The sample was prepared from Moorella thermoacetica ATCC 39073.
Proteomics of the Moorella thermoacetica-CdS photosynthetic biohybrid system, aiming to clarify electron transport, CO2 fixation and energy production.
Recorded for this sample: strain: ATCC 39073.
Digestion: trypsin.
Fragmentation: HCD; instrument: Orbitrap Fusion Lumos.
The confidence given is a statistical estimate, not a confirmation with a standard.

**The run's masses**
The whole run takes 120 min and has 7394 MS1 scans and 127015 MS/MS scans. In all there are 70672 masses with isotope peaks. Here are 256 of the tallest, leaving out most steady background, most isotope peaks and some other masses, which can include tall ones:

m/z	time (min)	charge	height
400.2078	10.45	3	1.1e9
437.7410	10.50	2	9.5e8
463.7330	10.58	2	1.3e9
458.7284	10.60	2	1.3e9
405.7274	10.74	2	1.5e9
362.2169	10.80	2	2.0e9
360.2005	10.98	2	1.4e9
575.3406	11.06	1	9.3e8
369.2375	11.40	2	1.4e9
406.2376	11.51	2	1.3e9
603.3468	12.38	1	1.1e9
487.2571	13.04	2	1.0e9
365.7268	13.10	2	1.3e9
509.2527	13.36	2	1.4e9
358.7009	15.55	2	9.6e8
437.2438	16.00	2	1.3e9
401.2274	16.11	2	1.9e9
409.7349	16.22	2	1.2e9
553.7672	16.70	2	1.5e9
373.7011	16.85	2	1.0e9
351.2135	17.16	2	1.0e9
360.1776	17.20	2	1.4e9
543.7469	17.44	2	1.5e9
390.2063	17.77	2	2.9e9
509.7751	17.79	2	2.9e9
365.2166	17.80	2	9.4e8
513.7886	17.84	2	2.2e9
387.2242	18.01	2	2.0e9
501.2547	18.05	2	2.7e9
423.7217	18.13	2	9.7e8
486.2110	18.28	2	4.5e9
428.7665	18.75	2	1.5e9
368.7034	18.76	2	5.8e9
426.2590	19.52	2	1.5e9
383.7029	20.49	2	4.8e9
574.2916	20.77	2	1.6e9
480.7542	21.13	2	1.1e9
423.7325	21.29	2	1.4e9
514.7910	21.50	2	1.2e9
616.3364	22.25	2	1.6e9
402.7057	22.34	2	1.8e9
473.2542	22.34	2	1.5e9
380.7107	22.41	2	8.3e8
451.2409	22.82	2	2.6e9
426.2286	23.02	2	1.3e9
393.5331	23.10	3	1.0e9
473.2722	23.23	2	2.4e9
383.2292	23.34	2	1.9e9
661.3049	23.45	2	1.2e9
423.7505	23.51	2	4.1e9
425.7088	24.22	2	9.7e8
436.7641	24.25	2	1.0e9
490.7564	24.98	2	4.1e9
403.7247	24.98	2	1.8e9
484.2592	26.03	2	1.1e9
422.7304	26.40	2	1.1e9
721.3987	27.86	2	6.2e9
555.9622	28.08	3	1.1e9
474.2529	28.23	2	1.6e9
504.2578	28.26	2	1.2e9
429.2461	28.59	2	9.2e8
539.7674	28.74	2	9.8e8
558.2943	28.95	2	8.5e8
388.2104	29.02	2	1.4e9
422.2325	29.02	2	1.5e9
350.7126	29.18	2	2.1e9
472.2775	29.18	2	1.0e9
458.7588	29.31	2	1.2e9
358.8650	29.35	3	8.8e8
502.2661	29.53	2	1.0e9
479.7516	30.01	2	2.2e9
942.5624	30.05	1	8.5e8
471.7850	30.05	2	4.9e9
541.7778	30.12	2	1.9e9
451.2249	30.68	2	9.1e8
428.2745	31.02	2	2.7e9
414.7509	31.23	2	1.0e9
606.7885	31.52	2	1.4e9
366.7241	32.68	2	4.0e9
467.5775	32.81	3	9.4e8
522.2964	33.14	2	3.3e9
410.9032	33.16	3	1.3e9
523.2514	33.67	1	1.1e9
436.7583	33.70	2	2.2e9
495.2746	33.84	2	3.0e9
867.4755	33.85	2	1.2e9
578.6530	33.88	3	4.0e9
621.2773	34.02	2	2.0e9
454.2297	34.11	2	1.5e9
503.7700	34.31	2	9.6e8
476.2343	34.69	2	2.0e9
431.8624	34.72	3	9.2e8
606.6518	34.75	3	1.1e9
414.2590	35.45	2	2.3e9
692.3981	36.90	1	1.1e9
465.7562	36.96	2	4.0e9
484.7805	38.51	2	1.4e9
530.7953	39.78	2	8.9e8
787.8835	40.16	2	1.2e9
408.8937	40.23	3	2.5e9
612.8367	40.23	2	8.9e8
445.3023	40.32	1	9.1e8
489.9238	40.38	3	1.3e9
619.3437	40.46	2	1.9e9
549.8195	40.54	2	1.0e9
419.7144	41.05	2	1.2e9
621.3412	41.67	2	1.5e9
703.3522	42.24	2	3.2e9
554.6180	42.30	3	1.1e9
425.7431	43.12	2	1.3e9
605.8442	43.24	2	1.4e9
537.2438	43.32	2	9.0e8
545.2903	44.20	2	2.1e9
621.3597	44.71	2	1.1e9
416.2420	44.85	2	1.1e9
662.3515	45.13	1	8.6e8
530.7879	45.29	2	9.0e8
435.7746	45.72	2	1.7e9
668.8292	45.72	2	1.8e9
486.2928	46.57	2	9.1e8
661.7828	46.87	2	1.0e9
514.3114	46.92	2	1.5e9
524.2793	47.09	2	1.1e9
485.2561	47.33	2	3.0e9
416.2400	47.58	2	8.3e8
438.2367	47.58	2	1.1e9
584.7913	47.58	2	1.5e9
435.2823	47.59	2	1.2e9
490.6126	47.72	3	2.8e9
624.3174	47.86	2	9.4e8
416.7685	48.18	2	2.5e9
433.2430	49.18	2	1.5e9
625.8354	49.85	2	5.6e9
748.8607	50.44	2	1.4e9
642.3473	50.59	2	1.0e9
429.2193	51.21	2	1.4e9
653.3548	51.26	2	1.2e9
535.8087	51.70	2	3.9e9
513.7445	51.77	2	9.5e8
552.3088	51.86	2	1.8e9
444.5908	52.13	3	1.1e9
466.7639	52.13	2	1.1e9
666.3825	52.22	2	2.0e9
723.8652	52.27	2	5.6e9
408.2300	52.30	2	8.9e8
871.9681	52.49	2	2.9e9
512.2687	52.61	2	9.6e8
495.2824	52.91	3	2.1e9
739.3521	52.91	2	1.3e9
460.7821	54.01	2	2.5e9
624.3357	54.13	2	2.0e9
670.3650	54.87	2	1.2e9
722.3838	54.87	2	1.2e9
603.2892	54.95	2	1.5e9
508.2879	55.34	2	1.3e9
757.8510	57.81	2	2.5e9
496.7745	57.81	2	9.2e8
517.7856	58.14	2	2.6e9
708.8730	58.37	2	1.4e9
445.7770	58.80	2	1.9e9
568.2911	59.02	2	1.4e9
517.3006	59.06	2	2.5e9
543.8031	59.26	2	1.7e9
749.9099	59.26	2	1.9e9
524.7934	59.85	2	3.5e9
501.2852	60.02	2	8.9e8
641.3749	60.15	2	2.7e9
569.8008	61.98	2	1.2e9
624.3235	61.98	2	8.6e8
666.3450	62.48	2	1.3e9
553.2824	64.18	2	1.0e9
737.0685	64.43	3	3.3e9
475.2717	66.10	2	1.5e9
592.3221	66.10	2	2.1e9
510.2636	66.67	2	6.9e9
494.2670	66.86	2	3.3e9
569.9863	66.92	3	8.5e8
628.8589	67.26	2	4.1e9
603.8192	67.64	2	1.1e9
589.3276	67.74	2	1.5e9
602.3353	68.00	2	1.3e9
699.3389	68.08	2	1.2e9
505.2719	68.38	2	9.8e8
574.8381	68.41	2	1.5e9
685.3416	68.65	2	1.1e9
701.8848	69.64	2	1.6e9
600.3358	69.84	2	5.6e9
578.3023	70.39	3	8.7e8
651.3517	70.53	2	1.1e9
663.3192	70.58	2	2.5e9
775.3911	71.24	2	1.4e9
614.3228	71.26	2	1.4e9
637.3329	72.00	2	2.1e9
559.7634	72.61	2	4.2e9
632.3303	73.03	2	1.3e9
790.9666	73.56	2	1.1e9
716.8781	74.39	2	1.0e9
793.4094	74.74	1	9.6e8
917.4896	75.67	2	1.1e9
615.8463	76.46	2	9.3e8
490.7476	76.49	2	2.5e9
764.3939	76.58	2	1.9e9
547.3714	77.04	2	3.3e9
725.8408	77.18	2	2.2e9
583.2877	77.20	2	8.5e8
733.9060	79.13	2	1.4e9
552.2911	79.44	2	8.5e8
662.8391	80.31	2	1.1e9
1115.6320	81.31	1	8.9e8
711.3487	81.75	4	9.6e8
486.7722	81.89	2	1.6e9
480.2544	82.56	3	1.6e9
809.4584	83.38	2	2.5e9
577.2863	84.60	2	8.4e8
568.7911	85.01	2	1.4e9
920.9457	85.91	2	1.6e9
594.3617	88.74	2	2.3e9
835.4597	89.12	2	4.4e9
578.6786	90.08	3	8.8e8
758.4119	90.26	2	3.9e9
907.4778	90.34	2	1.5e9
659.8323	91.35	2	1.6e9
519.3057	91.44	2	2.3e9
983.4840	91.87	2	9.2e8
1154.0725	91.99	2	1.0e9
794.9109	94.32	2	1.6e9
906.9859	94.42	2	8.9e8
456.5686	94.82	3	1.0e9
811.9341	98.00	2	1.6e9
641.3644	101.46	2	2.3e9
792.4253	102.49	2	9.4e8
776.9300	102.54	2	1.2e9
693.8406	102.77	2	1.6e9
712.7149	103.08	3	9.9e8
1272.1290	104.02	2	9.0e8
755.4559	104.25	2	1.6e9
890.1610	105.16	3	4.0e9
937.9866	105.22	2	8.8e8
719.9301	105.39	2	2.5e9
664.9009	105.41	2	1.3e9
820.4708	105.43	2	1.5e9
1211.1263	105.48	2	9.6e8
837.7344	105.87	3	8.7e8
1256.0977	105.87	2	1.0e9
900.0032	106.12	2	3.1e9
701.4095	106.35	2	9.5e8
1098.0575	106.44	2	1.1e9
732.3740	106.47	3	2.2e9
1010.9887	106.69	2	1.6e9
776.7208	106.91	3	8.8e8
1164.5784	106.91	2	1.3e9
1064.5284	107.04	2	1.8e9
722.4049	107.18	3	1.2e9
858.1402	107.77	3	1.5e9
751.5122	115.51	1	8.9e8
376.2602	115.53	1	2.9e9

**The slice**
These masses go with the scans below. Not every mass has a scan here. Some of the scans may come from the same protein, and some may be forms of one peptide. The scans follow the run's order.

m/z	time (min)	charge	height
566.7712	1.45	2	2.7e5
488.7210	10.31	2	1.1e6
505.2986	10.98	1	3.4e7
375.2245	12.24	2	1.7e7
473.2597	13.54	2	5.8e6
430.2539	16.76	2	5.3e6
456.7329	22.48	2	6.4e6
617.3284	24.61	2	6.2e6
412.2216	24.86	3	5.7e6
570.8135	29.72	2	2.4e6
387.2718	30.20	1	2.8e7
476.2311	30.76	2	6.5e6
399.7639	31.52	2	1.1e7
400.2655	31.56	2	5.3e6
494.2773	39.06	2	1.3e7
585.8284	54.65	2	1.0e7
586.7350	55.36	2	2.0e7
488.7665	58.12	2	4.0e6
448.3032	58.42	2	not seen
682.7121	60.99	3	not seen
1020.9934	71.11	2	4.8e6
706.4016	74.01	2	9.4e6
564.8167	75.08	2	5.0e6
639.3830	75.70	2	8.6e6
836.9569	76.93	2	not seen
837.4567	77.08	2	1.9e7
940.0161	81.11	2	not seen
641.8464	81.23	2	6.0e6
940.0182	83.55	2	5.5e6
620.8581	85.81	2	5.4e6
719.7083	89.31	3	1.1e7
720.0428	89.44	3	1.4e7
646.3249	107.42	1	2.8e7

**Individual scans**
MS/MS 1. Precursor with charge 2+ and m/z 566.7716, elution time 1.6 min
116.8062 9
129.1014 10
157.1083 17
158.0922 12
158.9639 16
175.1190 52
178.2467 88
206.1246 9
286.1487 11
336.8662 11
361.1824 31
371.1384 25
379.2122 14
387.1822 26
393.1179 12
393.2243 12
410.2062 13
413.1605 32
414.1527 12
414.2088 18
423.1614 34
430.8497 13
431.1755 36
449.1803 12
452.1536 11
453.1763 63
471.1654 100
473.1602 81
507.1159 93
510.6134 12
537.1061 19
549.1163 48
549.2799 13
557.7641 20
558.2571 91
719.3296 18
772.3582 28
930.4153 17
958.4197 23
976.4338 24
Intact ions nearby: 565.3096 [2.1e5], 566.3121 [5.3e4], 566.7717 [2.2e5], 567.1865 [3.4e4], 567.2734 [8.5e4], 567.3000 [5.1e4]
Suggested sequence: RQEATGEGER (0.90)
From: Endonuclease MutS2 (mutS2, Q2RHS6)
Ion assignments:
| m/z | ion |
|---|---|
| 157.1083 | y1-H2O+ |
| 158.0922 | y1-NH3+ |
| 175.1190 | y1+ |
| 286.1487 | y2-H2O+ |
| 361.1824 | y3+ |
| 414.2088 | b3+ |
| 557.7641 | parent-H2O++ |
| 558.2571 | parent-NH3++ |
| 719.3296 | y7+ |
| 772.3582 | b7+ |
| 958.4197 | b9+ |
| 976.4338 | y9+ |

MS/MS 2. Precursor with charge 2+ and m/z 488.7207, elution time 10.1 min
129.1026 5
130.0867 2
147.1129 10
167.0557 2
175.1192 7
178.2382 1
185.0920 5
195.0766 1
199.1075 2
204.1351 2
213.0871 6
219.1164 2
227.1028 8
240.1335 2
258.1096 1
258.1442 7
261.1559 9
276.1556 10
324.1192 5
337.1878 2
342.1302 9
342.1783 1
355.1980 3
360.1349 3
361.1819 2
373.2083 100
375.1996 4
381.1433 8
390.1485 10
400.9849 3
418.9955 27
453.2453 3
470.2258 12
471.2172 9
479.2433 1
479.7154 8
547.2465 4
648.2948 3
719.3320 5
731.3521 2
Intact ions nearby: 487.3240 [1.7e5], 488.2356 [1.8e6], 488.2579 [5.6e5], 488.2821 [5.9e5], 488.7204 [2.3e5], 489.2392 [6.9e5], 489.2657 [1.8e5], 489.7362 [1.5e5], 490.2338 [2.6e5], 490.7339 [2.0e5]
Relative to scan 1, this peptide measures about 156.10 Da lighter. Shared peaks include scan 1's y1+, y3+ and y7+. Moved by the same mass: scan 1's b3+ to 258.1096 (b2+ here).
Suggested sequence: QEATGEGER (0.90)
From: Endonuclease MutS2 (mutS2, Q2RHS6)
Ion assignments:
| m/z | ion |
|---|---|
| 175.1192 | y1+ |
| 258.1096 | b2+ |
| 361.1819 | y3+ |
| 479.7154 | parent-H2O++ |
| 547.2465 | y5+ |
| 648.2948 | y6+ |
| 719.3320 | y7+ |

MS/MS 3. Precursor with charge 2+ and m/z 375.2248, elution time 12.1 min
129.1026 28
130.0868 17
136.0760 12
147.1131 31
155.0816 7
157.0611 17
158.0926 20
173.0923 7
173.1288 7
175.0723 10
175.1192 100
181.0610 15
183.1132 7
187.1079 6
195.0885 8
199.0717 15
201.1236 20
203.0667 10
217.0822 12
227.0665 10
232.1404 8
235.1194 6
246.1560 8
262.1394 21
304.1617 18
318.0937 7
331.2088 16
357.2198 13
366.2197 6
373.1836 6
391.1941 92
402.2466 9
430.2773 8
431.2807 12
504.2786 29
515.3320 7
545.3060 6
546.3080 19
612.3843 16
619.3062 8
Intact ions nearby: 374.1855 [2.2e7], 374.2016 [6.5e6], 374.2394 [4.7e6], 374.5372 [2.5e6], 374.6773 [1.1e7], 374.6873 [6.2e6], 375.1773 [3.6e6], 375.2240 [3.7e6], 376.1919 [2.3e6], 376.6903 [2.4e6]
Suggested sequence: HPLLGGR (0.98)
From: Endonuclease MutS2 (mutS2, Q2RHS6)
Ion assignments:
| m/z | ion |
|---|---|
| 158.0926 | y1-NH3+ |
| 175.1192 | y1+ |
| 232.1404 | y2+ |
| 235.1194 | b2+ |
| 366.2197 | parent-H2O++ |
| 402.2466 | y4+ |
| 515.3320 | y5+ |
| 612.3843 | y6+ |
Probable second peptide in the scan: SDDVVGR (2+, m/z 374.19): b2+ 203.0667, b3+ 318.0937, y3+ 331.2088, y4+ 430.2773, y5+ 545.3060

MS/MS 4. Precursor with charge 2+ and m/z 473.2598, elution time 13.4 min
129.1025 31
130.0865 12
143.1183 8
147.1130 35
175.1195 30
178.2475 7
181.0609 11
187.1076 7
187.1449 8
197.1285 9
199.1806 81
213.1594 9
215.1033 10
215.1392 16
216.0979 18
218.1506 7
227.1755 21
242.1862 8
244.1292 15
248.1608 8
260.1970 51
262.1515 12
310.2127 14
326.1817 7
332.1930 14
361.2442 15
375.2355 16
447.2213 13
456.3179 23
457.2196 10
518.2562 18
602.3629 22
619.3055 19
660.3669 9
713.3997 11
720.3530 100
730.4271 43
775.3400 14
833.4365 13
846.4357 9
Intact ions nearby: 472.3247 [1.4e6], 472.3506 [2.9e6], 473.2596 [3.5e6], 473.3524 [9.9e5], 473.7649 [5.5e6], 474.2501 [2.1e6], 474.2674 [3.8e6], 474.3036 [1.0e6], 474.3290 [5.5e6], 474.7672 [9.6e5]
Suggested sequence: SQQQVLSR (0.98)
From: Endonuclease MutS2 (mutS2, Q2RHS6)
Ion assignments:
| m/z | ion |
|---|---|
| 175.1195 | y1+ |
| 216.0979 | b2+ |
| 262.1515 | y2+ |
| 375.2355 | y3+ |
| 602.3629 | y5+ |
| 713.3997 | y6-NH3+ |
| 730.4271 | y6+ |
Probable second peptide in the scan: IITTADNAK (2+, m/z 473.76): y1+ 147.1130, y2+ 218.1506, b2+ 227.1755, y3+ 332.1930, y4+ 447.2213, y5+ 518.2562, y6+ 619.3055, y7+ 720.3530, y8+ 833.4365

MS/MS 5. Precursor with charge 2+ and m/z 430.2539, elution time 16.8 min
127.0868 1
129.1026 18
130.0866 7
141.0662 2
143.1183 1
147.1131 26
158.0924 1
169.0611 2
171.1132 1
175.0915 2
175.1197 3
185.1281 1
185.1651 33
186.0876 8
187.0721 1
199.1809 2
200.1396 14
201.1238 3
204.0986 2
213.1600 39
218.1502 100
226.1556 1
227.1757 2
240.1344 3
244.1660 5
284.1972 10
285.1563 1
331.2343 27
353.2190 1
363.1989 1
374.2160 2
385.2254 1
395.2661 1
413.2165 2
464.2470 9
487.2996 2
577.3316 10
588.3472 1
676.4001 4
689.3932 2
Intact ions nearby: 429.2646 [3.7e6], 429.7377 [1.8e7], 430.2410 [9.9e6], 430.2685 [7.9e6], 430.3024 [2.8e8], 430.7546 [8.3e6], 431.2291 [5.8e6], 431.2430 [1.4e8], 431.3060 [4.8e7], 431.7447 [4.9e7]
Suggested sequence: VATTLAAGR (0.90)
From: Endonuclease MutS2 (mutS2, Q2RHS6)
Ion assignments:
| m/z | ion |
|---|---|
| 143.1183 | a2+ |
| 158.0924 | y1-NH3+ |
| 171.1132 | b2+ |
| 175.1197 | y1+ |
| 244.1660 | a3+ |
| 374.2160 | y4+ |
| 487.2996 | y5+ |
| 588.3472 | y6+ |
| 689.3932 | y7+ |
Probable second peptide in the scan: ANVLTTSR (2+, m/z 431.24): b2+ 186.0876, b3+ 285.1563, y3+ 363.1989, y4+ 464.2470, y5+ 577.3316, y6+ 676.4001

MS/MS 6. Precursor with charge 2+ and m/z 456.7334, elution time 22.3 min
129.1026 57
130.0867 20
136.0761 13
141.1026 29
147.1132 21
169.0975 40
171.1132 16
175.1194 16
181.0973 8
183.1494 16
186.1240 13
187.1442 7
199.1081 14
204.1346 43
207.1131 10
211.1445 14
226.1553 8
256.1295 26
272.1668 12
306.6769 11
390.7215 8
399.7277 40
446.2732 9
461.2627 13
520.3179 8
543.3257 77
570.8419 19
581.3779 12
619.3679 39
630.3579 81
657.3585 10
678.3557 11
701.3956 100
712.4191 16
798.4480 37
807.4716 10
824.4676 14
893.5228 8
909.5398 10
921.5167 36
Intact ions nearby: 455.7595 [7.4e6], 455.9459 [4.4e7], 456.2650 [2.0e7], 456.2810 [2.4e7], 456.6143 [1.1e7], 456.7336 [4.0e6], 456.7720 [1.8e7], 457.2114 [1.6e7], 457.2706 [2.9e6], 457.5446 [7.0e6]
Suggested sequence: AYAYATPR (0.50)
From: Endonuclease MutS2 (mutS2, Q2RHS6), if the peptide is right
Ion assignments:
| m/z | ion |
|---|---|
| 136.0761 | imm Y |
| 175.1194 | y1+ |
| 207.1131 | a2+ |
| 272.1668 | y2+ |
| 678.3557 | y6+ |
Probable second peptide in the scan: LPASPATVR (2+, m/z 456.27): b2+ 211.1445, y4+ 446.2732, y5+ 543.3257, y6+ 630.3579, y7+ 701.3956, y8+ 798.4480

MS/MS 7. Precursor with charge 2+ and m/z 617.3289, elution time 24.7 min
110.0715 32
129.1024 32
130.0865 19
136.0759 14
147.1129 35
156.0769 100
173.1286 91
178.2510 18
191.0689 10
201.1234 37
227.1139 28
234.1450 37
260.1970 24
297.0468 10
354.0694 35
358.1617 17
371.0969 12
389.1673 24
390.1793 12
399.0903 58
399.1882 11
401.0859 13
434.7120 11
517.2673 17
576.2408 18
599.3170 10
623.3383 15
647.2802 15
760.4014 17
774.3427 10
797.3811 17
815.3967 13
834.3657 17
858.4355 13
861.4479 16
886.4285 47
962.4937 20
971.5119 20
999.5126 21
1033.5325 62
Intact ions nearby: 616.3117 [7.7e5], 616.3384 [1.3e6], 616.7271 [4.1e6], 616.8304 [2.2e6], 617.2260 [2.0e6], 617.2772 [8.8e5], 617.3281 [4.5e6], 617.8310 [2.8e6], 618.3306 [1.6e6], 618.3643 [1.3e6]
Suggested sequence: TVATTHFSELK (0.99)
From: Endonuclease MutS2 (mutS2, Q2RHS6)
Ion assignments:
| m/z | ion |
|---|---|
| 110.0715 | imm H |
| 129.1024 | y1-H2O+ |
| 130.0865 | y1-NH3+ |
| 147.1129 | y1+ |
| 173.1286 | a2+ |
| 201.1234 | b2+ |
| 260.1970 | y2+ |
| 517.2673 | y9++ |
| 623.3383 | y5+ |
| 760.4014 | y6+ |
| 861.4479 | y7+ |
| 962.4937 | y8+ |
| 1033.5325 | y9+ |

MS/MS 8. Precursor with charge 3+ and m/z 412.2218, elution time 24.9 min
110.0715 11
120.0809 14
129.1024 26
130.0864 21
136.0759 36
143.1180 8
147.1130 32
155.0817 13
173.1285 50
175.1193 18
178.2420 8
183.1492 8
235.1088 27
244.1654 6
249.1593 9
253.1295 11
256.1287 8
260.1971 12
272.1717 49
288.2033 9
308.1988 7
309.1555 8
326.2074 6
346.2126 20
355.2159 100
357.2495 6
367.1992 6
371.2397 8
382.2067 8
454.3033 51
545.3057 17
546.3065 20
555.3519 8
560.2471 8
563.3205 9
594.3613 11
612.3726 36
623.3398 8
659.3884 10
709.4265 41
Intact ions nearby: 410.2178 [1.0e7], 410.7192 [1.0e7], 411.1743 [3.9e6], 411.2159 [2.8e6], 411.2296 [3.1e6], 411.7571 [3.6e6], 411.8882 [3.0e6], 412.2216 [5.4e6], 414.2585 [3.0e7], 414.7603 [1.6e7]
Suggested sequence: TVATTHFSELK with an M+1 precursor (0.70)
From: Endonuclease MutS2 (mutS2, Q2RHS6), if the peptide is right
Ion assignments:
| m/z | ion |
|---|---|
| 110.0715 | imm H |
| 120.0809 | imm F |
| 129.1024 | y1-H2O+ |
| 130.0864 | y1-NH3+ |
| 147.1130 | y1+ |
| 173.1285 | a2+ |
| 244.1654 | a3+ |
| 260.1971 | y2+ |
| 623.3398 | y5+ |

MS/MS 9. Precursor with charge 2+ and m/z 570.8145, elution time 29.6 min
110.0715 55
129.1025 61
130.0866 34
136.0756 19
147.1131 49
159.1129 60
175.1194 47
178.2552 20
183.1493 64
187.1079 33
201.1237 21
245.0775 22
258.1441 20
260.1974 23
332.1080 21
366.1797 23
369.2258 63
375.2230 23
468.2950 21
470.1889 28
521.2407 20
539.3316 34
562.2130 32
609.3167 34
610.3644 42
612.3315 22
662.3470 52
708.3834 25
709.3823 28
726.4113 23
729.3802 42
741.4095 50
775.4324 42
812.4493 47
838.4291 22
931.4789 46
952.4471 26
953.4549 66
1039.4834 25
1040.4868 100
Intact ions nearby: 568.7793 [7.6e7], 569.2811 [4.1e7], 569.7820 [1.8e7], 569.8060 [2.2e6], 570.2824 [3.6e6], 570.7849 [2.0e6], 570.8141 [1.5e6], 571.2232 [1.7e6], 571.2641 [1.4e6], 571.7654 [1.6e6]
Suggested sequence: LSQAMAAVPPR (0.99)
From: Endonuclease MutS2 (mutS2, Q2RHS6)
Ion assignments:
| m/z | ion |
|---|---|
| 175.1194 | y1+ |
| 201.1237 | b2+ |
| 369.2258 | y3+ |
| 468.2950 | y4+ |
| 539.3316 | y5+ |
| 610.3644 | y6+ |
| 741.4095 | y7+ |
| 812.4493 | y8+ |

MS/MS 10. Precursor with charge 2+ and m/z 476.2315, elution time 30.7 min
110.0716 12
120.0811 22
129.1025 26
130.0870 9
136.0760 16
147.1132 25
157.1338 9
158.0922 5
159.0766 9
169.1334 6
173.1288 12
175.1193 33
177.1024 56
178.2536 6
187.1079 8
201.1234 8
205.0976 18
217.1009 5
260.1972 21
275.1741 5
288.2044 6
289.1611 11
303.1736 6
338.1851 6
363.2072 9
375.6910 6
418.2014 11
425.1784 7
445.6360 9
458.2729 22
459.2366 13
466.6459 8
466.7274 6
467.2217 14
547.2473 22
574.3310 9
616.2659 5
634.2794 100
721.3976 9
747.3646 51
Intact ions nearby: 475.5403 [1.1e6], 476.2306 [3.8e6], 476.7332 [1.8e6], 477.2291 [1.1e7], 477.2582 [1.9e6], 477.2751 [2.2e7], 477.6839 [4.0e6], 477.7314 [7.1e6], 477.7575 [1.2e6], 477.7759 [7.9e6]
Suggested sequence: GFLSEENR (0.99)
From: Endonuclease MutS2 (mutS2, Q2RHS6)
Ion assignments:
| m/z | ion |
|---|---|
| 120.0811 | imm F |
| 158.0922 | y1-NH3+ |
| 173.1288 | internal-LS-CO |
| 175.1193 | y1+ |
| 177.1024 | a2+ |
| 201.1234 | internal-LS |
| 205.0976 | b2+ |
| 289.1611 | y2+ |
| 418.2014 | y3+ |
| 467.2217 | parent-H2O++ |
| 547.2473 | y4+ |
| 616.2659 | y5-H2O+ |
| 634.2794 | y5+ |
| 747.3646 | y6+ |

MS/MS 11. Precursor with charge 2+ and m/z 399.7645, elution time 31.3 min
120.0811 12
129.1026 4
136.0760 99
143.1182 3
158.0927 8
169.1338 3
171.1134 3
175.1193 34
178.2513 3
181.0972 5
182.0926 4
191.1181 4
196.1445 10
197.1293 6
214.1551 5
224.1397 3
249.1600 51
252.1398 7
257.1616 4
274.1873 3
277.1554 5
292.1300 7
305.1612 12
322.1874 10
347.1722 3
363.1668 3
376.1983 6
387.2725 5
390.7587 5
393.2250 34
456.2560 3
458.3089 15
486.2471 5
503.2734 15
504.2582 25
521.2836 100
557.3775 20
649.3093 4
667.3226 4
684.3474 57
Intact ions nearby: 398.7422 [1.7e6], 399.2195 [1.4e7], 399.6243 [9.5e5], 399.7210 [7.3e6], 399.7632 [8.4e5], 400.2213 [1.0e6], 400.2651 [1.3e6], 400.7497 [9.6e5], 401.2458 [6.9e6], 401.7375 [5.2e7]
Suggested sequence: QIVAIVR (0.99)
From: Endonuclease MutS2 (mutS2, Q2RHS6)
Ion assignments:
| m/z | ion |
|---|---|
| 158.0927 | y1-NH3+ |
| 175.1193 | y1+ |
| 214.1551 | a2+ |
| 224.1397 | b2-H2O+ |
| 257.1616 | y2-NH3+ |
| 274.1873 | y2+ |
| 387.2725 | y3+ |
| 390.7587 | parent-H2O++ |
| 458.3089 | y4+ |
| 557.3775 | y5+ |

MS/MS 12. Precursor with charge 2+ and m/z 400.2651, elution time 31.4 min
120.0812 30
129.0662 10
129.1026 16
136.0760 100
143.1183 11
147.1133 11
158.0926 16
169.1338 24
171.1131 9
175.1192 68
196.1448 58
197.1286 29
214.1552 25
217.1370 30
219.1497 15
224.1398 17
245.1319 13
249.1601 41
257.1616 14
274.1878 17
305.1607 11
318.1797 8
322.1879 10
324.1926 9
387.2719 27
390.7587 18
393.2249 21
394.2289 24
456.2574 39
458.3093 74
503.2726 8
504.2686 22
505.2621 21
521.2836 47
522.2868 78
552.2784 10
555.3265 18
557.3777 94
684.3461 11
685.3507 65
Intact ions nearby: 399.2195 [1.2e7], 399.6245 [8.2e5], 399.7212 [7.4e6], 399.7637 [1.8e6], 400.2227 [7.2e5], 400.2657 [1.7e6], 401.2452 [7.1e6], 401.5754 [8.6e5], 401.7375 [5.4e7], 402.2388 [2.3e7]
Suggested sequence: QIVAIVR with an M+1 precursor (0.99)
From: Endonuclease MutS2 (mutS2, Q2RHS6)
Ion assignments:
| m/z | ion |
|---|---|
| 158.0926 | y1-NH3+ |
| 175.1192 | y1+ |
| 214.1552 | a2+ |
| 224.1398 | b2-H2O+ |
| 257.1616 | y2-NH3+ |
| 274.1878 | y2+ |
| 324.1926 | b3-NH3+ |
| 387.2719 | y3+ |
| 390.7587 | parent-H2O++ |
| 458.3093 | y4+ |
| 557.3777 | y5+ |

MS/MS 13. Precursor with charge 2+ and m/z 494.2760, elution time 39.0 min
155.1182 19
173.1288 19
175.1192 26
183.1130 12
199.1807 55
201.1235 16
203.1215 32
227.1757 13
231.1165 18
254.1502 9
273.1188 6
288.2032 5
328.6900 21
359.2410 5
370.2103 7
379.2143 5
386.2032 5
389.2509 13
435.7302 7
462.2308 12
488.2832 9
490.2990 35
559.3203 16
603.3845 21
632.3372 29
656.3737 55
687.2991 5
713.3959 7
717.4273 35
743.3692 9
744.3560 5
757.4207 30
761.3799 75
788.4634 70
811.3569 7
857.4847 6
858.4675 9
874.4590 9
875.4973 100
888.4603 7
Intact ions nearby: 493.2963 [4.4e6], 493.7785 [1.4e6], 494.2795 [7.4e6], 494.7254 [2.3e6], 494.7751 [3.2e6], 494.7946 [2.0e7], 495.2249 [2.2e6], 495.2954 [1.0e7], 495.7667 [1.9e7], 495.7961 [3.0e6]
Suggested sequence: LIEGLTADR (0.99)
From: Endonuclease MutS2 (mutS2, Q2RHS6)
Ion assignments:
| m/z | ion |
|---|---|
| 175.1192 | y1+ |
| 199.1807 | a2+ |
| 227.1757 | b2+ |
| 273.1188 | y2-NH3+ |
| 462.2308 | y4+ |
| 632.3372 | y6+ |
| 743.3692 | y7-H2O+ |
| 744.3560 | y7-NH3+ |
| 761.3799 | y7+ |
| 874.4590 | y8+ |
Probable second peptide in the scan: VMTPAEALR (2+, m/z 494.27): b2+ 231.1165, y2+ 288.2032, y3+ 359.2410, y4+ 488.2832, y5+ 559.3203, y6+ 656.3737, y7+ 757.4207, y8+ 888.4603

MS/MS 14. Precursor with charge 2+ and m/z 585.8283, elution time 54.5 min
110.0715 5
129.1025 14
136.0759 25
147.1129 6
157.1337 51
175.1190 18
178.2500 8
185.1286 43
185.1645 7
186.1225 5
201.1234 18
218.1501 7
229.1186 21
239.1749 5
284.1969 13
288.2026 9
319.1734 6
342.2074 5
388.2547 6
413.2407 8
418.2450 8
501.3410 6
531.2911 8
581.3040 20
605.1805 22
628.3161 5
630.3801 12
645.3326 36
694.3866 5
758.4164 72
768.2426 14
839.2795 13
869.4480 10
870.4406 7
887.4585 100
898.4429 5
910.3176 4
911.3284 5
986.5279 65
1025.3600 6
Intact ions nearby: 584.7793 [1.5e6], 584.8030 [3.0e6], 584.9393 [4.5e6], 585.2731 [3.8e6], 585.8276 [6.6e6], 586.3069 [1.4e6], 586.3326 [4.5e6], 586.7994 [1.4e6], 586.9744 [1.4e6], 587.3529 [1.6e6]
Suggested sequence: ALVELNNELR (0.99)
From: Endonuclease MutS2 (mutS2, Q2RHS6)
Ion assignments:
| m/z | ion |
|---|---|
| 157.1337 | a2+ |
| 175.1190 | y1+ |
| 185.1286 | b2+ |
| 201.1234 | internal-VE-CO |
| 229.1186 | internal-VE |
| 284.1969 | b3+ |
| 288.2026 | y2+ |
| 413.2407 | b4+ |
| 531.2911 | y4+ |
| 645.3326 | y5+ |
| 758.4164 | y6+ |
| 869.4480 | y7-H2O+ |
| 870.4406 | y7-NH3+ |
| 887.4585 | y7+ |
| 986.5279 | y8+ |

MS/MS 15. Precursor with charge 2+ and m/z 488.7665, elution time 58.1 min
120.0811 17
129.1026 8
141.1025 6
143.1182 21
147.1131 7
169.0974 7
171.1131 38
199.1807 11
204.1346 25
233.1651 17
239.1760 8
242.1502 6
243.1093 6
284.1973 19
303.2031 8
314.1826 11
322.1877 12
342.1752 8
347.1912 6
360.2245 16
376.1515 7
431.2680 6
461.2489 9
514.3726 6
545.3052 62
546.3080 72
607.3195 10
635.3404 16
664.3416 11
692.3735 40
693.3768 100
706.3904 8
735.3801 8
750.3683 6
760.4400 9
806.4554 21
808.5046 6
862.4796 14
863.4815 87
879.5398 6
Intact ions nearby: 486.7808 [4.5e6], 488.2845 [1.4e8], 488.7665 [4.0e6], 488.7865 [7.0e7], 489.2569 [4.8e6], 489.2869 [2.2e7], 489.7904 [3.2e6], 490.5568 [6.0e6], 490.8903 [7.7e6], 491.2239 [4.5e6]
Suggested sequence: GLAAGIGDFR (0.75)
From: Endonuclease MutS2 (mutS2, Q2RHS6), if the peptide is right
Ion assignments:
| m/z | ion |
|---|---|
| 120.0811 | imm F |
| 143.1182 | a2+ |
| 171.1131 | b2+ |
| 242.1502 | b3+ |
| 322.1877 | y2+ |
| 607.3195 | y5+ |
| 664.3416 | y6+ |
| 735.3801 | y7+ |

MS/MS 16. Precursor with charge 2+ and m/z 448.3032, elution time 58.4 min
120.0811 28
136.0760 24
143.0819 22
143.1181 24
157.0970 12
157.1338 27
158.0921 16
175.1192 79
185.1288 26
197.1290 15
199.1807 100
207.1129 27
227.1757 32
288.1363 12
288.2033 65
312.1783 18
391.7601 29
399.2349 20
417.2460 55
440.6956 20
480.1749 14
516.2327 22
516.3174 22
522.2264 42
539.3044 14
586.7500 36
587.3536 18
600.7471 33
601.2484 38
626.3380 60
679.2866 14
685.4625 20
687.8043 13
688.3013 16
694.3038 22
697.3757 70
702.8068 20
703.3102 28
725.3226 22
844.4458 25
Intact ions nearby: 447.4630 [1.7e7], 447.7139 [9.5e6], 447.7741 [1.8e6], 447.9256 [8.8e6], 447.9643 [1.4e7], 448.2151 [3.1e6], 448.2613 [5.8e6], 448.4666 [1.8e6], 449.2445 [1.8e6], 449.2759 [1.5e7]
Suggested sequence: LPAVIALAK (0.50)
From: Energy-coupling factor transporter ATP-binding protein EcfA (ecfA, Q2RFS8), if the peptide is right
Ion assignments:
| m/z | ion |
|---|---|
| 391.7601 | y8++ |
| 685.4625 | y7+ |

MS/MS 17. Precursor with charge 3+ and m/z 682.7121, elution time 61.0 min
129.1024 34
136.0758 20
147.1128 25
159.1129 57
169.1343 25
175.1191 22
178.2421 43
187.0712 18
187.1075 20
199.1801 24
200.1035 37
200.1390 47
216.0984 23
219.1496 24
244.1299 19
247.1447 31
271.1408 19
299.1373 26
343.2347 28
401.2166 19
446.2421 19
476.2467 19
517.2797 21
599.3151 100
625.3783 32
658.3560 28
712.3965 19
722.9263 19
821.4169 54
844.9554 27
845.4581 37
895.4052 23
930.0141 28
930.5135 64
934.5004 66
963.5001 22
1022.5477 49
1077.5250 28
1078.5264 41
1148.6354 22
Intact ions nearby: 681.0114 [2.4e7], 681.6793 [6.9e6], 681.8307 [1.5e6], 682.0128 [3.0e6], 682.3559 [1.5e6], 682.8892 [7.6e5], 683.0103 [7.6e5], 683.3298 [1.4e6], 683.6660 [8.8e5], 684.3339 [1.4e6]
Suggested sequence: SVGLEDLAARPPHLLSGGQK with an M+1 precursor (0.90)
From: Energy-coupling factor transporter ATP-binding protein EcfA (ecfA, Q2RFS8)
Ion assignments:
| m/z | ion |
|---|---|
| 129.1024 | y1-H2O+ |
| 147.1128 | y1+ |
| 159.1129 | a2+ |
| 187.1075 | b2+ |
| 244.1299 | b3+ |
| 476.2467 | y5+ |
| 722.9263 | y14++ |
| 844.9554 | y16++ |
| 845.4581 | y16++ iso1 |
| 930.0141 | y18++ |
| 930.5135 | y18++ iso1 |

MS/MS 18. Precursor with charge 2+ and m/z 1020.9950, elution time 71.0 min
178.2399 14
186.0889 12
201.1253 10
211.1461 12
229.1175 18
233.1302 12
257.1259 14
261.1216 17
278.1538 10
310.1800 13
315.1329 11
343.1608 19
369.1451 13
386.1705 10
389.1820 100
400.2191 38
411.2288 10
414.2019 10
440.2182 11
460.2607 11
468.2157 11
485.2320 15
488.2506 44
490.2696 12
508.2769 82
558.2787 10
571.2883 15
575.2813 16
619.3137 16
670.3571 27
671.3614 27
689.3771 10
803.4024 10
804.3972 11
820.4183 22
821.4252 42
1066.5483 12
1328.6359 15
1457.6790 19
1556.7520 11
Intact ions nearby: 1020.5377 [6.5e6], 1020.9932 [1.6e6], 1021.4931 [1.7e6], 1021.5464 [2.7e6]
Suggested sequence: VENAAVEFDSETLQPTYK (0.99)
From: Endonuclease MutS2 (mutS2, Q2RHS6)
Ion assignments:
| m/z | ion |
|---|---|
| 201.1253 | a2+ |
| 229.1175 | b2+ |
| 257.1259 | internal-NAA |
| 310.1800 | y2+ |
| 315.1329 | internal-ENA |
| 343.1608 | b3+ |
| 386.1705 | internal-ENAA |
| 411.2288 | y3+ |
| 414.2019 | b4+ |
| 468.2157 | b5-NH3+ |
| 485.2320 | b5+ |
| 490.2696 | y4-H2O+ |
| 508.2769 | y4+ |
| 619.3137 | y5-NH3+ |
| 1066.5483 | y9+ |
| 1328.6359 | y11+ |
| 1457.6790 | y12+ |
| 1556.7520 | y13+ |

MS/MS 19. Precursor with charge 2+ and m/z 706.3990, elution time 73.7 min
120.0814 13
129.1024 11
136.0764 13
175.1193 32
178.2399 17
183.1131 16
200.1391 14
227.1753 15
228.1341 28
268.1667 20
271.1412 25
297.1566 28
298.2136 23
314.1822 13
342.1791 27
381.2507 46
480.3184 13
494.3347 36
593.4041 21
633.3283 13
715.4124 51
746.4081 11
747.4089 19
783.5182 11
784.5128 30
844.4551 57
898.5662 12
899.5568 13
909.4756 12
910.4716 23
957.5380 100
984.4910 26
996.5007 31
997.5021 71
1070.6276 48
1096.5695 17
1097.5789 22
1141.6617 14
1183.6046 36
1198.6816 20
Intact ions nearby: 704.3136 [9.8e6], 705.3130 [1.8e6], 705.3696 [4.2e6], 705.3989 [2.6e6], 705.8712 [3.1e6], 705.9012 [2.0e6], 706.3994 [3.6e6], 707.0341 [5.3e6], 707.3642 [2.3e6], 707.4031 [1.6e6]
Suggested sequence: AAAGAILEGQELLR (0.50); AAAGALLEGQELLR (0.50)
From: Endonuclease MutS2 (mutS2, Q2RHS6)
Ion assignments for the leading candidate:
| m/z | ion |
|---|---|
| 175.1193 | y1+ |
| 271.1412 | b4+ |
| 298.2136 | internal-AIL |
| 314.1822 | a5+ |
| 342.1791 | b5+ |
| 715.4124 | y6+ |
| 844.4551 | y7+ |
| 957.5380 | y8+ |
| 1070.6276 | y9+ |
| 1141.6617 | y10+ |
| 1198.6816 | y11+ |
Probable second peptide in the scan: AGVSVSYLSEIER (2+, m/z 705.37): b3+ 228.1341, y6+ 746.4081, y7+ 909.4756, y8+ 996.5007

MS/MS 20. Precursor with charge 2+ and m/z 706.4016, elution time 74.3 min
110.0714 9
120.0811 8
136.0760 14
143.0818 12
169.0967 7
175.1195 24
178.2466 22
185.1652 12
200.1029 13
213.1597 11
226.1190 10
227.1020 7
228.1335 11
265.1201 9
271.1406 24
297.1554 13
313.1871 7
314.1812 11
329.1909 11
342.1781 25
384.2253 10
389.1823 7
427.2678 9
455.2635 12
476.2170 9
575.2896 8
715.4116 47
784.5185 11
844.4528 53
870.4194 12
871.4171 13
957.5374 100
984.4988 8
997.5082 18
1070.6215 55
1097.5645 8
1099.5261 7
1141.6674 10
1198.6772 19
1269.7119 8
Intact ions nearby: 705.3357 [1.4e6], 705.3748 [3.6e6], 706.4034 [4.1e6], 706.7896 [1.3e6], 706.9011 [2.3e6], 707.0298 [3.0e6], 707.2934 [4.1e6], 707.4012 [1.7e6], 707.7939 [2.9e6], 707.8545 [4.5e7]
Suggested sequence: AAAGAILEGQELLR (0.50); AAAGALLEGQELLR (0.50)
From: Endonuclease MutS2 (mutS2, Q2RHS6)
Ion assignments for the leading candidate:
| m/z | ion |
|---|---|
| 143.0818 | b2+ |
| 175.1195 | y1+ |
| 200.1029 | internal-AAG |
| 271.1406 | b4+ |
| 313.1871 | internal-AGAI |
| 314.1812 | a5+ |
| 342.1781 | b5+ |
| 427.2678 | a6+ |
| 455.2635 | b6+ |
| 715.4116 | y6+ |
| 844.4528 | y7+ |
| 957.5374 | y8+ |
| 1070.6215 | y9+ |
| 1141.6674 | y10+ |
| 1198.6772 | y11+ |
| 1269.7119 | y12+ |

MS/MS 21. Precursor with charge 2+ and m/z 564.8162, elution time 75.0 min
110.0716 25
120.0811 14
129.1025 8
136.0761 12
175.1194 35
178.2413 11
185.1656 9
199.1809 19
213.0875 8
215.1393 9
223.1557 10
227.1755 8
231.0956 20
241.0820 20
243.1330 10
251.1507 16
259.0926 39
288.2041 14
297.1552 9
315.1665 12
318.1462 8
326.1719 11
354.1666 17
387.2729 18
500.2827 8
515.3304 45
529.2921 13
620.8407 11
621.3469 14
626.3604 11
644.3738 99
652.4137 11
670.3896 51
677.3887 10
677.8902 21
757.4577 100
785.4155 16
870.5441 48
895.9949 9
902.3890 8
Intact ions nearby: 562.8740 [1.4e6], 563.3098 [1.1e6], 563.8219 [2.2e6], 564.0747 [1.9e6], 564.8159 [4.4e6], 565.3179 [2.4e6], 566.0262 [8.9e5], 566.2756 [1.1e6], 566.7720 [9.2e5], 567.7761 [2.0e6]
Suggested sequence: EEILEQVLR (0.99)
From: Energy-coupling factor transporter ATP-binding protein EcfA (ecfA, Q2RFS8)
Ion assignments:
| m/z | ion |
|---|---|
| 175.1194 | y1+ |
| 199.1809 | internal-IL-CO |
| 215.1393 | internal-EI-CO |
| 227.1755 | internal-IL |
| 231.0956 | a2+ |
| 241.0820 | b2-H2O+ |
| 243.1330 | internal-EI |
| 259.0926 | b2+ |
| 288.2041 | y2+ |
| 354.1666 | b3-H2O+ |
| 387.2729 | y3+ |
| 515.3304 | y4+ |
| 626.3604 | y5-H2O+ |
| 644.3738 | y5+ |
| 757.4577 | y6+ |
| 870.5441 | y7+ |

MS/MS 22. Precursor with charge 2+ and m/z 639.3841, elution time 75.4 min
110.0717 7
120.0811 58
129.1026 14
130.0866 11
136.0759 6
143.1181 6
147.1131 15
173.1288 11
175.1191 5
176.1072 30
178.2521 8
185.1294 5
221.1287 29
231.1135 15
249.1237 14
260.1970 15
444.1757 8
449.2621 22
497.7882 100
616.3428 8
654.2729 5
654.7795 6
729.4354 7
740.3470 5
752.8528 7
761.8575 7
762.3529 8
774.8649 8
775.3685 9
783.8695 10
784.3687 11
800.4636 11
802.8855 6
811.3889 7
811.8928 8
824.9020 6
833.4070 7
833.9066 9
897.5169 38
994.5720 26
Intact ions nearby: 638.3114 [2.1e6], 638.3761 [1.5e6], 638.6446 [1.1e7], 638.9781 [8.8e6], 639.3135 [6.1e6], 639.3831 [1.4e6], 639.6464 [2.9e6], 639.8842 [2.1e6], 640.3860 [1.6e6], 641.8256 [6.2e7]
Suggested sequence: LGLPPALIEQAR (0.99)
From: Endonuclease MutS2 (mutS2, Q2RHS6)
Ion assignments:
| m/z | ion |
|---|---|
| 143.1181 | a2+ |
| 175.1191 | y1+ |
| 449.2621 | y8++ |
| 497.7882 | y9++ |
| 616.3428 | y5+ |
| 800.4636 | y7+ |
| 897.5169 | y8+ |
| 994.5720 | y9+ |

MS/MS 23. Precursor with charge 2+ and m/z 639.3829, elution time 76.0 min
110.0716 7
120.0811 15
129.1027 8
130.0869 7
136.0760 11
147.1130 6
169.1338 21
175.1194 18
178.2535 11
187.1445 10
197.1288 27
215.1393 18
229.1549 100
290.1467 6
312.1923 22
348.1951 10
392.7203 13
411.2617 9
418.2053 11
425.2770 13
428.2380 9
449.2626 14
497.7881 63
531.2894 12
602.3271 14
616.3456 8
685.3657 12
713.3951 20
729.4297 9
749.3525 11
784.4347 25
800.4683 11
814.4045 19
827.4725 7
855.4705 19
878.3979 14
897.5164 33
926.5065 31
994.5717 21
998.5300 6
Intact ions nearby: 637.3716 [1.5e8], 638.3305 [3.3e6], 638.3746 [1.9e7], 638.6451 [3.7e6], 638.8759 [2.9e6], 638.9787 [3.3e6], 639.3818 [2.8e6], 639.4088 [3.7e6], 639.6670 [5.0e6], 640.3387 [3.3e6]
The same precursor as scan 22. The peaks in common include scan 22's y1+, y5+, y7+, y8+, y8++, y9+ and y9++.
Suggested sequence: LGLPPALIEQAR (0.99)
From: Endonuclease MutS2 (mutS2, Q2RHS6)
Ion assignments:
| m/z | ion |
|---|---|
| 175.1194 | y1+ |
| 449.2626 | y8++ |
| 497.7881 | y9++ |
| 616.3456 | y5+ |
| 729.4297 | y6+ |
| 800.4683 | y7+ |
| 897.5164 | y8+ |
| 994.5717 | y9+ |
Probable second peptide in the scan: RVEAVTGAAALEM[Oxidation]ALQDR (3+, m/z 639.67): y2+ 290.1467, y3+ 418.2053, y4+ 531.2894, y5+ 602.3271, b7+ 713.3951, b8+ 784.4347, b9+ 855.4705, b10+ 926.5065

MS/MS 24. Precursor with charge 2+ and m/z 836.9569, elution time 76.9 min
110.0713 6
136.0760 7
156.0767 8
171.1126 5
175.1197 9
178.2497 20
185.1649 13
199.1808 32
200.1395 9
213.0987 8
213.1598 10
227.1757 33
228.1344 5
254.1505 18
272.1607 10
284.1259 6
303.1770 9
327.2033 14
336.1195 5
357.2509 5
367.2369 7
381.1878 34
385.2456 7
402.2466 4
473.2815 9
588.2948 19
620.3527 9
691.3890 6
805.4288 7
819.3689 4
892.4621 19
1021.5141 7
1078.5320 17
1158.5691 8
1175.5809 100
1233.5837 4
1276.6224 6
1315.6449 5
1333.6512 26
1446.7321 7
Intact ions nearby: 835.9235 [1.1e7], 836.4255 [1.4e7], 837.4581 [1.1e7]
Suggested sequence: LLIGTPGESNAFAVAGR (0.99)
From: Endonuclease MutS2 (mutS2, Q2RHS6)
Ion assignments:
| m/z | ion |
|---|---|
| 171.1126 | internal-IG |
| 175.1197 | y1+ |
| 199.1808 | a2+ |
| 227.1757 | b2+ |
| 228.1344 | internal-VAG |
| 254.1505 | internal-IGT-H2O |
| 272.1607 | internal-IGT |
| 284.1259 | internal-PGE |
| 303.1770 | y3+ |
| 385.2456 | internal-LIGT |
| 402.2466 | y4+ |
| 473.2815 | y5+ |
| 588.2948 | y12++ |
| 620.3527 | y6+ |
| 691.3890 | y7+ |
| 805.4288 | y8+ |
| 892.4621 | y9+ |
| 1021.5141 | y10+ |
| 1078.5320 | y11+ |
| 1158.5691 | y12-NH3+ |
| 1175.5809 | y12+ |
| 1276.6224 | y13+ |
| 1315.6449 | y14-H2O+ |
| 1333.6512 | y14+ |
| 1446.7321 | y15+ |

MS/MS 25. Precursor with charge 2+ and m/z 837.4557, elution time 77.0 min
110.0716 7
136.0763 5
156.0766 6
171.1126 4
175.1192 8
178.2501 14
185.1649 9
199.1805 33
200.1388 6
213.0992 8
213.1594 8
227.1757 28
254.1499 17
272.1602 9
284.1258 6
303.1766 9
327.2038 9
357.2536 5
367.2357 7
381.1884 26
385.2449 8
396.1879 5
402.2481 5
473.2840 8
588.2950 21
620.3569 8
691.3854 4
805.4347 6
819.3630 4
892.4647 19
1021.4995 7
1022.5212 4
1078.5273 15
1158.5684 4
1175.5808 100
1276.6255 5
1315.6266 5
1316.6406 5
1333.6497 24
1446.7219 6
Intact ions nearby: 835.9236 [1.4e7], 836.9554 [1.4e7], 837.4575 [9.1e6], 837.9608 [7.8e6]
Suggested sequence: LLIGTPGESNAFAVAGR with an M+1 precursor (0.99)
From: Endonuclease MutS2 (mutS2, Q2RHS6)
Ion assignments:
| m/z | ion |
|---|---|
| 171.1126 | internal-IG |
| 175.1192 | y1+ |
| 199.1805 | a2+ |
| 227.1757 | b2+ |
| 254.1499 | internal-IGT-H2O |
| 272.1602 | internal-IGT |
| 284.1258 | internal-PGE |
| 303.1766 | y3+ |
| 385.2449 | internal-LIGT |
| 402.2481 | y4+ |
| 473.2840 | y5+ |
| 588.2950 | y12++ |
| 620.3569 | y6+ |
| 691.3854 | y7+ |
| 805.4347 | y8+ |
| 892.4647 | y9+ |
| 1021.4995 | y10+ |
| 1078.5273 | y11+ |
| 1158.5684 | y12-NH3+ |
| 1175.5808 | y12+ |
| 1276.6255 | y13+ |
| 1315.6266 | y14-H2O+ |
| 1316.6406 | y14-NH3+ |
| 1333.6497 | y14+ |
| 1446.7219 | y15+ |

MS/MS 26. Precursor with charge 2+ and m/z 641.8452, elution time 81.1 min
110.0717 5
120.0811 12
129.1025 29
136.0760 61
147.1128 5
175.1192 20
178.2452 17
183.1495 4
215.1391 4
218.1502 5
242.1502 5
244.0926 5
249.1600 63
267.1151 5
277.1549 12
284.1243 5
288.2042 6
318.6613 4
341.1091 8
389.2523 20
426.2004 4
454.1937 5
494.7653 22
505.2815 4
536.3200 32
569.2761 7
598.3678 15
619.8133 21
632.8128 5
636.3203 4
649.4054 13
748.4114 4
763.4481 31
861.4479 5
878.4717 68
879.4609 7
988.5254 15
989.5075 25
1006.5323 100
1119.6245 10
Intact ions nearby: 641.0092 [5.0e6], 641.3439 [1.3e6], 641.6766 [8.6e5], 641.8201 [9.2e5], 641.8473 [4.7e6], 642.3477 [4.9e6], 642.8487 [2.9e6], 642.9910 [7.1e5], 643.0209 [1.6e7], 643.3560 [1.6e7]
Suggested sequence: YLQDNLFTIR (0.99)
From: Endonuclease MutS2 (mutS2, Q2RHS6)
Ion assignments:
| m/z | ion |
|---|---|
| 120.0811 | imm F |
| 136.0760 | imm Y |
| 175.1192 | y1+ |
| 215.1391 | internal-TI |
| 242.1502 | internal-LQ |
| 244.0926 | internal-QD |
| 249.1600 | a2+ |
| 277.1549 | b2+ |
| 288.2042 | y2+ |
| 389.2523 | y3+ |
| 494.7653 | y8-H2O++ |
| 536.3200 | y4+ |
| 649.4054 | y5+ |
| 763.4481 | y6+ |
| 861.4479 | y7-NH3+ |
| 878.4717 | y7+ |
| 988.5254 | y8-H2O+ |
| 989.5075 | y8-NH3+ |
| 1006.5323 | y8+ |
| 1119.6245 | y9+ |

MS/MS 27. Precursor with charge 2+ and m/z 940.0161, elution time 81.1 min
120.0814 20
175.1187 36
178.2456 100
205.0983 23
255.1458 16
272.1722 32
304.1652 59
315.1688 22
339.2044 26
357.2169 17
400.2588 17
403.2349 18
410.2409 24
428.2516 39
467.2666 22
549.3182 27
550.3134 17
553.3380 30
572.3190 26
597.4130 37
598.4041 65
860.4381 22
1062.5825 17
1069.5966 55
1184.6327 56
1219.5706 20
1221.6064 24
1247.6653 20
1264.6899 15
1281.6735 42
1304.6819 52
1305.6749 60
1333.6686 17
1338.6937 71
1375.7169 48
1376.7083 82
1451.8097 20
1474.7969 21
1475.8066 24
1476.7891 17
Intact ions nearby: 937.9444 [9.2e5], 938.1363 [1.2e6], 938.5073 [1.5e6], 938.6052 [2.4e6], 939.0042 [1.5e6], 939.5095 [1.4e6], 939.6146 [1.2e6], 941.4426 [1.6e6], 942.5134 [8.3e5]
Suggested sequence: AITAAIGPDGLVLDQATPR (0.99)
From: Endonuclease MutS2 (mutS2, Q2RHS6)
Ion assignments:
| m/z | ion |
|---|---|
| 175.1187 | y1+ |
| 255.1458 | y2-NH3+ |
| 272.1722 | y2+ |
| 339.2044 | b4-H2O+ |
| 357.2169 | b4+ |
| 400.2588 | a5+ |
| 410.2409 | b5-H2O+ |
| 428.2516 | b5+ |
| 572.3190 | y5+ |
| 1069.5966 | y10+ |
| 1184.6327 | y11+ |
| 1281.6735 | y12+ |
| 1338.6937 | y13+ |
| 1451.8097 | y14+ |

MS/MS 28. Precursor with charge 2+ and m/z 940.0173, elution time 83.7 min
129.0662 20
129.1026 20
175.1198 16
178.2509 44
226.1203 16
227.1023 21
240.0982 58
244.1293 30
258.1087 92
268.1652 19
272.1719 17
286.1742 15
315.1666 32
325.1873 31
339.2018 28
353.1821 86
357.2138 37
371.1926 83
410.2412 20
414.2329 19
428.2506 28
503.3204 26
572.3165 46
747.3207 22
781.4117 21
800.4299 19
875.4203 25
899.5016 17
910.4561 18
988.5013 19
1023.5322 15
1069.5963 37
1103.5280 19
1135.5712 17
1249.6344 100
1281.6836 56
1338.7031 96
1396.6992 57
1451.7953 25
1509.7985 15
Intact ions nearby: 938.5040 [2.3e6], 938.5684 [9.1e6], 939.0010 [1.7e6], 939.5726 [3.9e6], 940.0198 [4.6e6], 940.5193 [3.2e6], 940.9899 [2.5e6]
Same precursor as scan 27, but 3 min later. The peaks in common include that scan's b5+, y1+, y2+, y5+, y10+, y12+, y13+ and y14+.
Suggested sequence: AITAAIGPDGLVLDQATPR (0.99)
From: Endonuclease MutS2 (mutS2, Q2RHS6)
Ion assignments:
| m/z | ion |
|---|---|
| 175.1198 | y1+ |
| 226.1203 | internal-TAA-H2O |
| 244.1293 | internal-TAA |
| 268.1652 | b3-H2O+ |
| 272.1719 | y2+ |
| 286.1742 | b3+ |
| 339.2018 | b4-H2O+ |
| 357.2138 | b4+ |
| 410.2412 | b5-H2O+ |
| 428.2506 | b5+ |
| 572.3165 | y5+ |
| 800.4299 | y7+ |
| 899.5016 | y8+ |
| 1069.5963 | y10+ |
| 1281.6836 | y12+ |
| 1338.7031 | y13+ |
| 1451.7953 | y14+ |

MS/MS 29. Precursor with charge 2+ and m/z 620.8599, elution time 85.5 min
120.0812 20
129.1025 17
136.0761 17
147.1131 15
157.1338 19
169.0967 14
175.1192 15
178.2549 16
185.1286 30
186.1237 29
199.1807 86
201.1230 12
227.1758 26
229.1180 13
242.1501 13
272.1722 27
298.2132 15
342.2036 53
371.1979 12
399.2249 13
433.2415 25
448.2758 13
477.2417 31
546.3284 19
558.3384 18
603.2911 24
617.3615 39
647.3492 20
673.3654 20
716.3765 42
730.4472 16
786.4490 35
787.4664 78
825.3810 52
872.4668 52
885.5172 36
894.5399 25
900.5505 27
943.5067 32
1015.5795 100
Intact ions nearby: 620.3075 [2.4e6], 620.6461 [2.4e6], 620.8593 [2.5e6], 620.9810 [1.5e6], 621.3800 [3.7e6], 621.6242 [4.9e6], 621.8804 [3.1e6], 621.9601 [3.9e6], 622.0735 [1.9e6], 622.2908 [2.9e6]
Suggested sequence: LALAGVLAMEPR (0.99)
From: Energy-coupling factor transporter ATP-binding protein EcfA (ecfA, Q2RFS8)
Ion assignments:
| m/z | ion |
|---|---|
| 157.1338 | a2+ |
| 175.1192 | y1+ |
| 185.1286 | b2+ |
| 242.1501 | internal-LAG |
| 272.1722 | y2+ |
| 298.2132 | b3+ |
| 399.2249 | y7-H2O++ |
| 603.2911 | y5+ |
| 716.3765 | y6+ |
| 872.4668 | y8+ |
| 943.5067 | y9+ |
Probable second peptide in the scan: LIDLGIALGSAAK (2+, m/z 621.38): y1+ 147.1131, b2+ 227.1758, b3+ 342.2036, y5+ 433.2415, y6+ 546.3284, y7+ 617.3615, y8+ 730.4472, y9+ 787.4664, y10+ 900.5505, y11+ 1015.5795

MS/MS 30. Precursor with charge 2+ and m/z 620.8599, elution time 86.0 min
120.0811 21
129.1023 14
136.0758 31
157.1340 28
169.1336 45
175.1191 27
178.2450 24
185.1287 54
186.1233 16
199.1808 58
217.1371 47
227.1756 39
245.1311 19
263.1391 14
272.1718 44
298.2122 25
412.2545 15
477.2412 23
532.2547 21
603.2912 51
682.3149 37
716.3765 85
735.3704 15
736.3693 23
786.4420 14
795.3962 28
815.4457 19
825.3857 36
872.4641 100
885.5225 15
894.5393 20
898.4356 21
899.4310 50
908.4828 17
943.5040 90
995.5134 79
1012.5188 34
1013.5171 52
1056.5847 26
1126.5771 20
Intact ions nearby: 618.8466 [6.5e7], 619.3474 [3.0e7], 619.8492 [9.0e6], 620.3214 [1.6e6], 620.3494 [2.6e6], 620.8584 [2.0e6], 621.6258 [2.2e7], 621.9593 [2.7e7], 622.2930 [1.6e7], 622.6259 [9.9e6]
Same precursor as scan 29. Recurring here: scan 29's b2+, b3+, y1+, y2+, y5+, y6+, y8+ and y9+.
Suggested sequence: LALAGVLAMEPR (0.99)
From: Energy-coupling factor transporter ATP-binding protein EcfA (ecfA, Q2RFS8)
Ion assignments:
| m/z | ion |
|---|---|
| 157.1340 | a2+ |
| 175.1191 | y1+ |
| 185.1287 | b2+ |
| 272.1718 | y2+ |
| 298.2122 | b3+ |
| 532.2547 | y4+ |
| 603.2912 | y5+ |
| 716.3765 | y6+ |
| 815.4457 | y7+ |
| 872.4641 | y8+ |
| 943.5040 | y9+ |
| 1056.5847 | y10+ |

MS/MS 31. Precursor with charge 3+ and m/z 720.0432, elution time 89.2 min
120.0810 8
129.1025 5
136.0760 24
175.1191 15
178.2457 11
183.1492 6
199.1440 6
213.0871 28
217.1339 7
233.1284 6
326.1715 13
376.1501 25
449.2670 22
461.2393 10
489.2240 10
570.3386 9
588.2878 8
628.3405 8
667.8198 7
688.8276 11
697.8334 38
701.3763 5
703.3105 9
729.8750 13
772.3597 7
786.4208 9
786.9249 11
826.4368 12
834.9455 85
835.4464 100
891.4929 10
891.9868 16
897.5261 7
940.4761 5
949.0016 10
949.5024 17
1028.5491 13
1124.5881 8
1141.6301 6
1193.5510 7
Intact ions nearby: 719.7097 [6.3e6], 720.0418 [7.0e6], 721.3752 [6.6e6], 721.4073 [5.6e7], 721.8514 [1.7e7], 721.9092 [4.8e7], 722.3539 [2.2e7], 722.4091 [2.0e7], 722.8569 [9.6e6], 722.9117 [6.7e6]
Suggested sequence: YPDLPLGNFQDIRPEINR with an M+1 precursor (0.99)
From: Endonuclease MutS2 (mutS2, Q2RHS6)
Ion assignments:
| m/z | ion |
|---|---|
| 120.0810 | imm F |
| 136.0760 | imm Y |
| 175.1191 | y1+ |
| 213.0871 | internal-PD |
| 233.1284 | a2+ |
| 326.1715 | internal-PDL |
| 376.1501 | b3+ |
| 449.2670 | y7++ |
| 628.3405 | y5+ |
| 729.8750 | y12++ |
| 786.4208 | y13++ |
| 786.9249 | y13++ iso1 |
| 826.4368 | y14-NH3++ |
| 834.9455 | y14++ |
| 835.4464 | y14++ iso1 |
| 891.4929 | y15++ |
| 891.9868 | y15++ iso1 |
| 897.5261 | y7+ |
| 949.0016 | y16++ |
| 949.5024 | y16++ iso1 |

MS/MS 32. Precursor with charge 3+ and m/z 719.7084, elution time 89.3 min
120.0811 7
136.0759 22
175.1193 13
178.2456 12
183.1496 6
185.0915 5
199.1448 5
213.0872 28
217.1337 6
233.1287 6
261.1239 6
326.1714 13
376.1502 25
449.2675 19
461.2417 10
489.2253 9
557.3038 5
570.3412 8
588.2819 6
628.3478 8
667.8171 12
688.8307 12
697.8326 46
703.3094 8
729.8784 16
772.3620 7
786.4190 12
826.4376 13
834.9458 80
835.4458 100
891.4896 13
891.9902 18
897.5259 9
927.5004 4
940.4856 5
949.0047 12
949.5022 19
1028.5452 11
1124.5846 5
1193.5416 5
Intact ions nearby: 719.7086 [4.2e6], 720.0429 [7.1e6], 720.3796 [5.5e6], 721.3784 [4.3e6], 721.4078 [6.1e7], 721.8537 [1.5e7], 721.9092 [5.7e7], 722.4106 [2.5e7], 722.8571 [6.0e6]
Suggested sequence: YPDLPLGNFQDIRPEINR (0.90)
From: Endonuclease MutS2 (mutS2, Q2RHS6)
Ion assignments:
| m/z | ion |
|---|---|
| 120.0811 | imm F |
| 136.0759 | imm Y |
| 175.1193 | y1+ |
| 185.0915 | internal-PD-CO |
| 213.0872 | internal-PD |
| 233.1287 | a2+ |
| 261.1239 | b2+ |
| 326.1714 | internal-PDL |
| 376.1502 | b3+ |
| 449.2675 | y7++ |
| 628.3478 | y5+ |
| 729.8784 | y12++ |
| 786.4190 | y13++ |
| 826.4376 | y14-NH3++ |
| 834.9458 | y14++ |
| 835.4458 | y14++ iso1 |
| 891.4896 | y15++ |
| 891.9902 | y15++ iso1 |
| 897.5259 | y7+ |
| 940.4856 | y16-NH3++ |
| 949.0047 | y16++ |
| 949.5022 | y16++ iso1 |

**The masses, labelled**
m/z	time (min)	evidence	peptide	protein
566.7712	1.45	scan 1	RQEATGEGER	mutS2
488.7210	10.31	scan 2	QEATGEGER	mutS2
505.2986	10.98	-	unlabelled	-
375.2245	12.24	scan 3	HPLLGGR	mutS2
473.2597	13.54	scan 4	SQQQVLSR	mutS2
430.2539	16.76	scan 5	VATTLAAGR	mutS2
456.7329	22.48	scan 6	AYAYATPR (only a guess)	mutS2, if the peptide is right
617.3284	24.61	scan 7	TVATTHFSELK	mutS2
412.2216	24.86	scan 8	TVATTHFSELK with an M+1 precursor (uncertain)	mutS2, if the peptide is right
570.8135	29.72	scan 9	LSQAMAAVPPR	mutS2
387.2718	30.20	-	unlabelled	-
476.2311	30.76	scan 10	GFLSEENR	mutS2
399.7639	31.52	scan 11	QIVAIVR	mutS2
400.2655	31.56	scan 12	QIVAIVR with an M+1 precursor	mutS2
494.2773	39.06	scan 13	LIEGLTADR	mutS2
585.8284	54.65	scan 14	ALVELNNELR	mutS2
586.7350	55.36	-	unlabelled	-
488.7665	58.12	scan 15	GLAAGIGDFR (uncertain)	mutS2, if the peptide is right
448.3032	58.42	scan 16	LPAVIALAK (only a guess)	ecfA, if the peptide is right
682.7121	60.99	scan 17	SVGLEDLAARPPHLLSGGQK with an M+1 precursor	ecfA
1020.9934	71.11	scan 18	VENAAVEFDSETLQPTYK	mutS2
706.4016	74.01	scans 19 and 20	AAAGAILEGQELLR (I or L uncertain)	mutS2
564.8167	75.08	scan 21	EEILEQVLR	ecfA
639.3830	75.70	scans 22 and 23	LGLPPALIEQAR	mutS2
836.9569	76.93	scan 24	LLIGTPGESNAFAVAGR	mutS2
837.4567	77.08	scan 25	LLIGTPGESNAFAVAGR with an M+1 precursor	mutS2
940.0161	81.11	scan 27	AITAAIGPDGLVLDQATPR	mutS2
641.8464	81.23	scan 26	YLQDNLFTIR	mutS2
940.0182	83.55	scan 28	AITAAIGPDGLVLDQATPR	mutS2
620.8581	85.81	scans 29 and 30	LALAGVLAMEPR	ecfA
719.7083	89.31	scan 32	YPDLPLGNFQDIRPEINR	mutS2
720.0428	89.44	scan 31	YPDLPLGNFQDIRPEINR with an M+1 precursor	mutS2
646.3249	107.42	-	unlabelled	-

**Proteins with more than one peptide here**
- Scans 1, 2, 3, 4, 5, 7, 9, 10, 11, 12, 13, 14, 18, 19, 20, 22, 23, 24, 25, 26, 27, 28, 31 and 32: 18 peptides of Endonuclease MutS2 (mutS2, Q2RHS6). These scans cover residues 52-61, 66-106, 138-156, 187-196, 232-241, 288-298, 312-318, 400-406, 446-456, 465-519, 524-532 and 607-614 of its 801 residues. Scans 6, 8 and 15 may belong here too.
- Scans 17, 21, 29 and 30: 3 peptides of Energy-coupling factor transporter ATP-binding protein EcfA (ecfA, Q2RFS8). These scans cover residues 124-143, 146-157 and 174-182 of its 276 residues. Scan 16 may belong here too.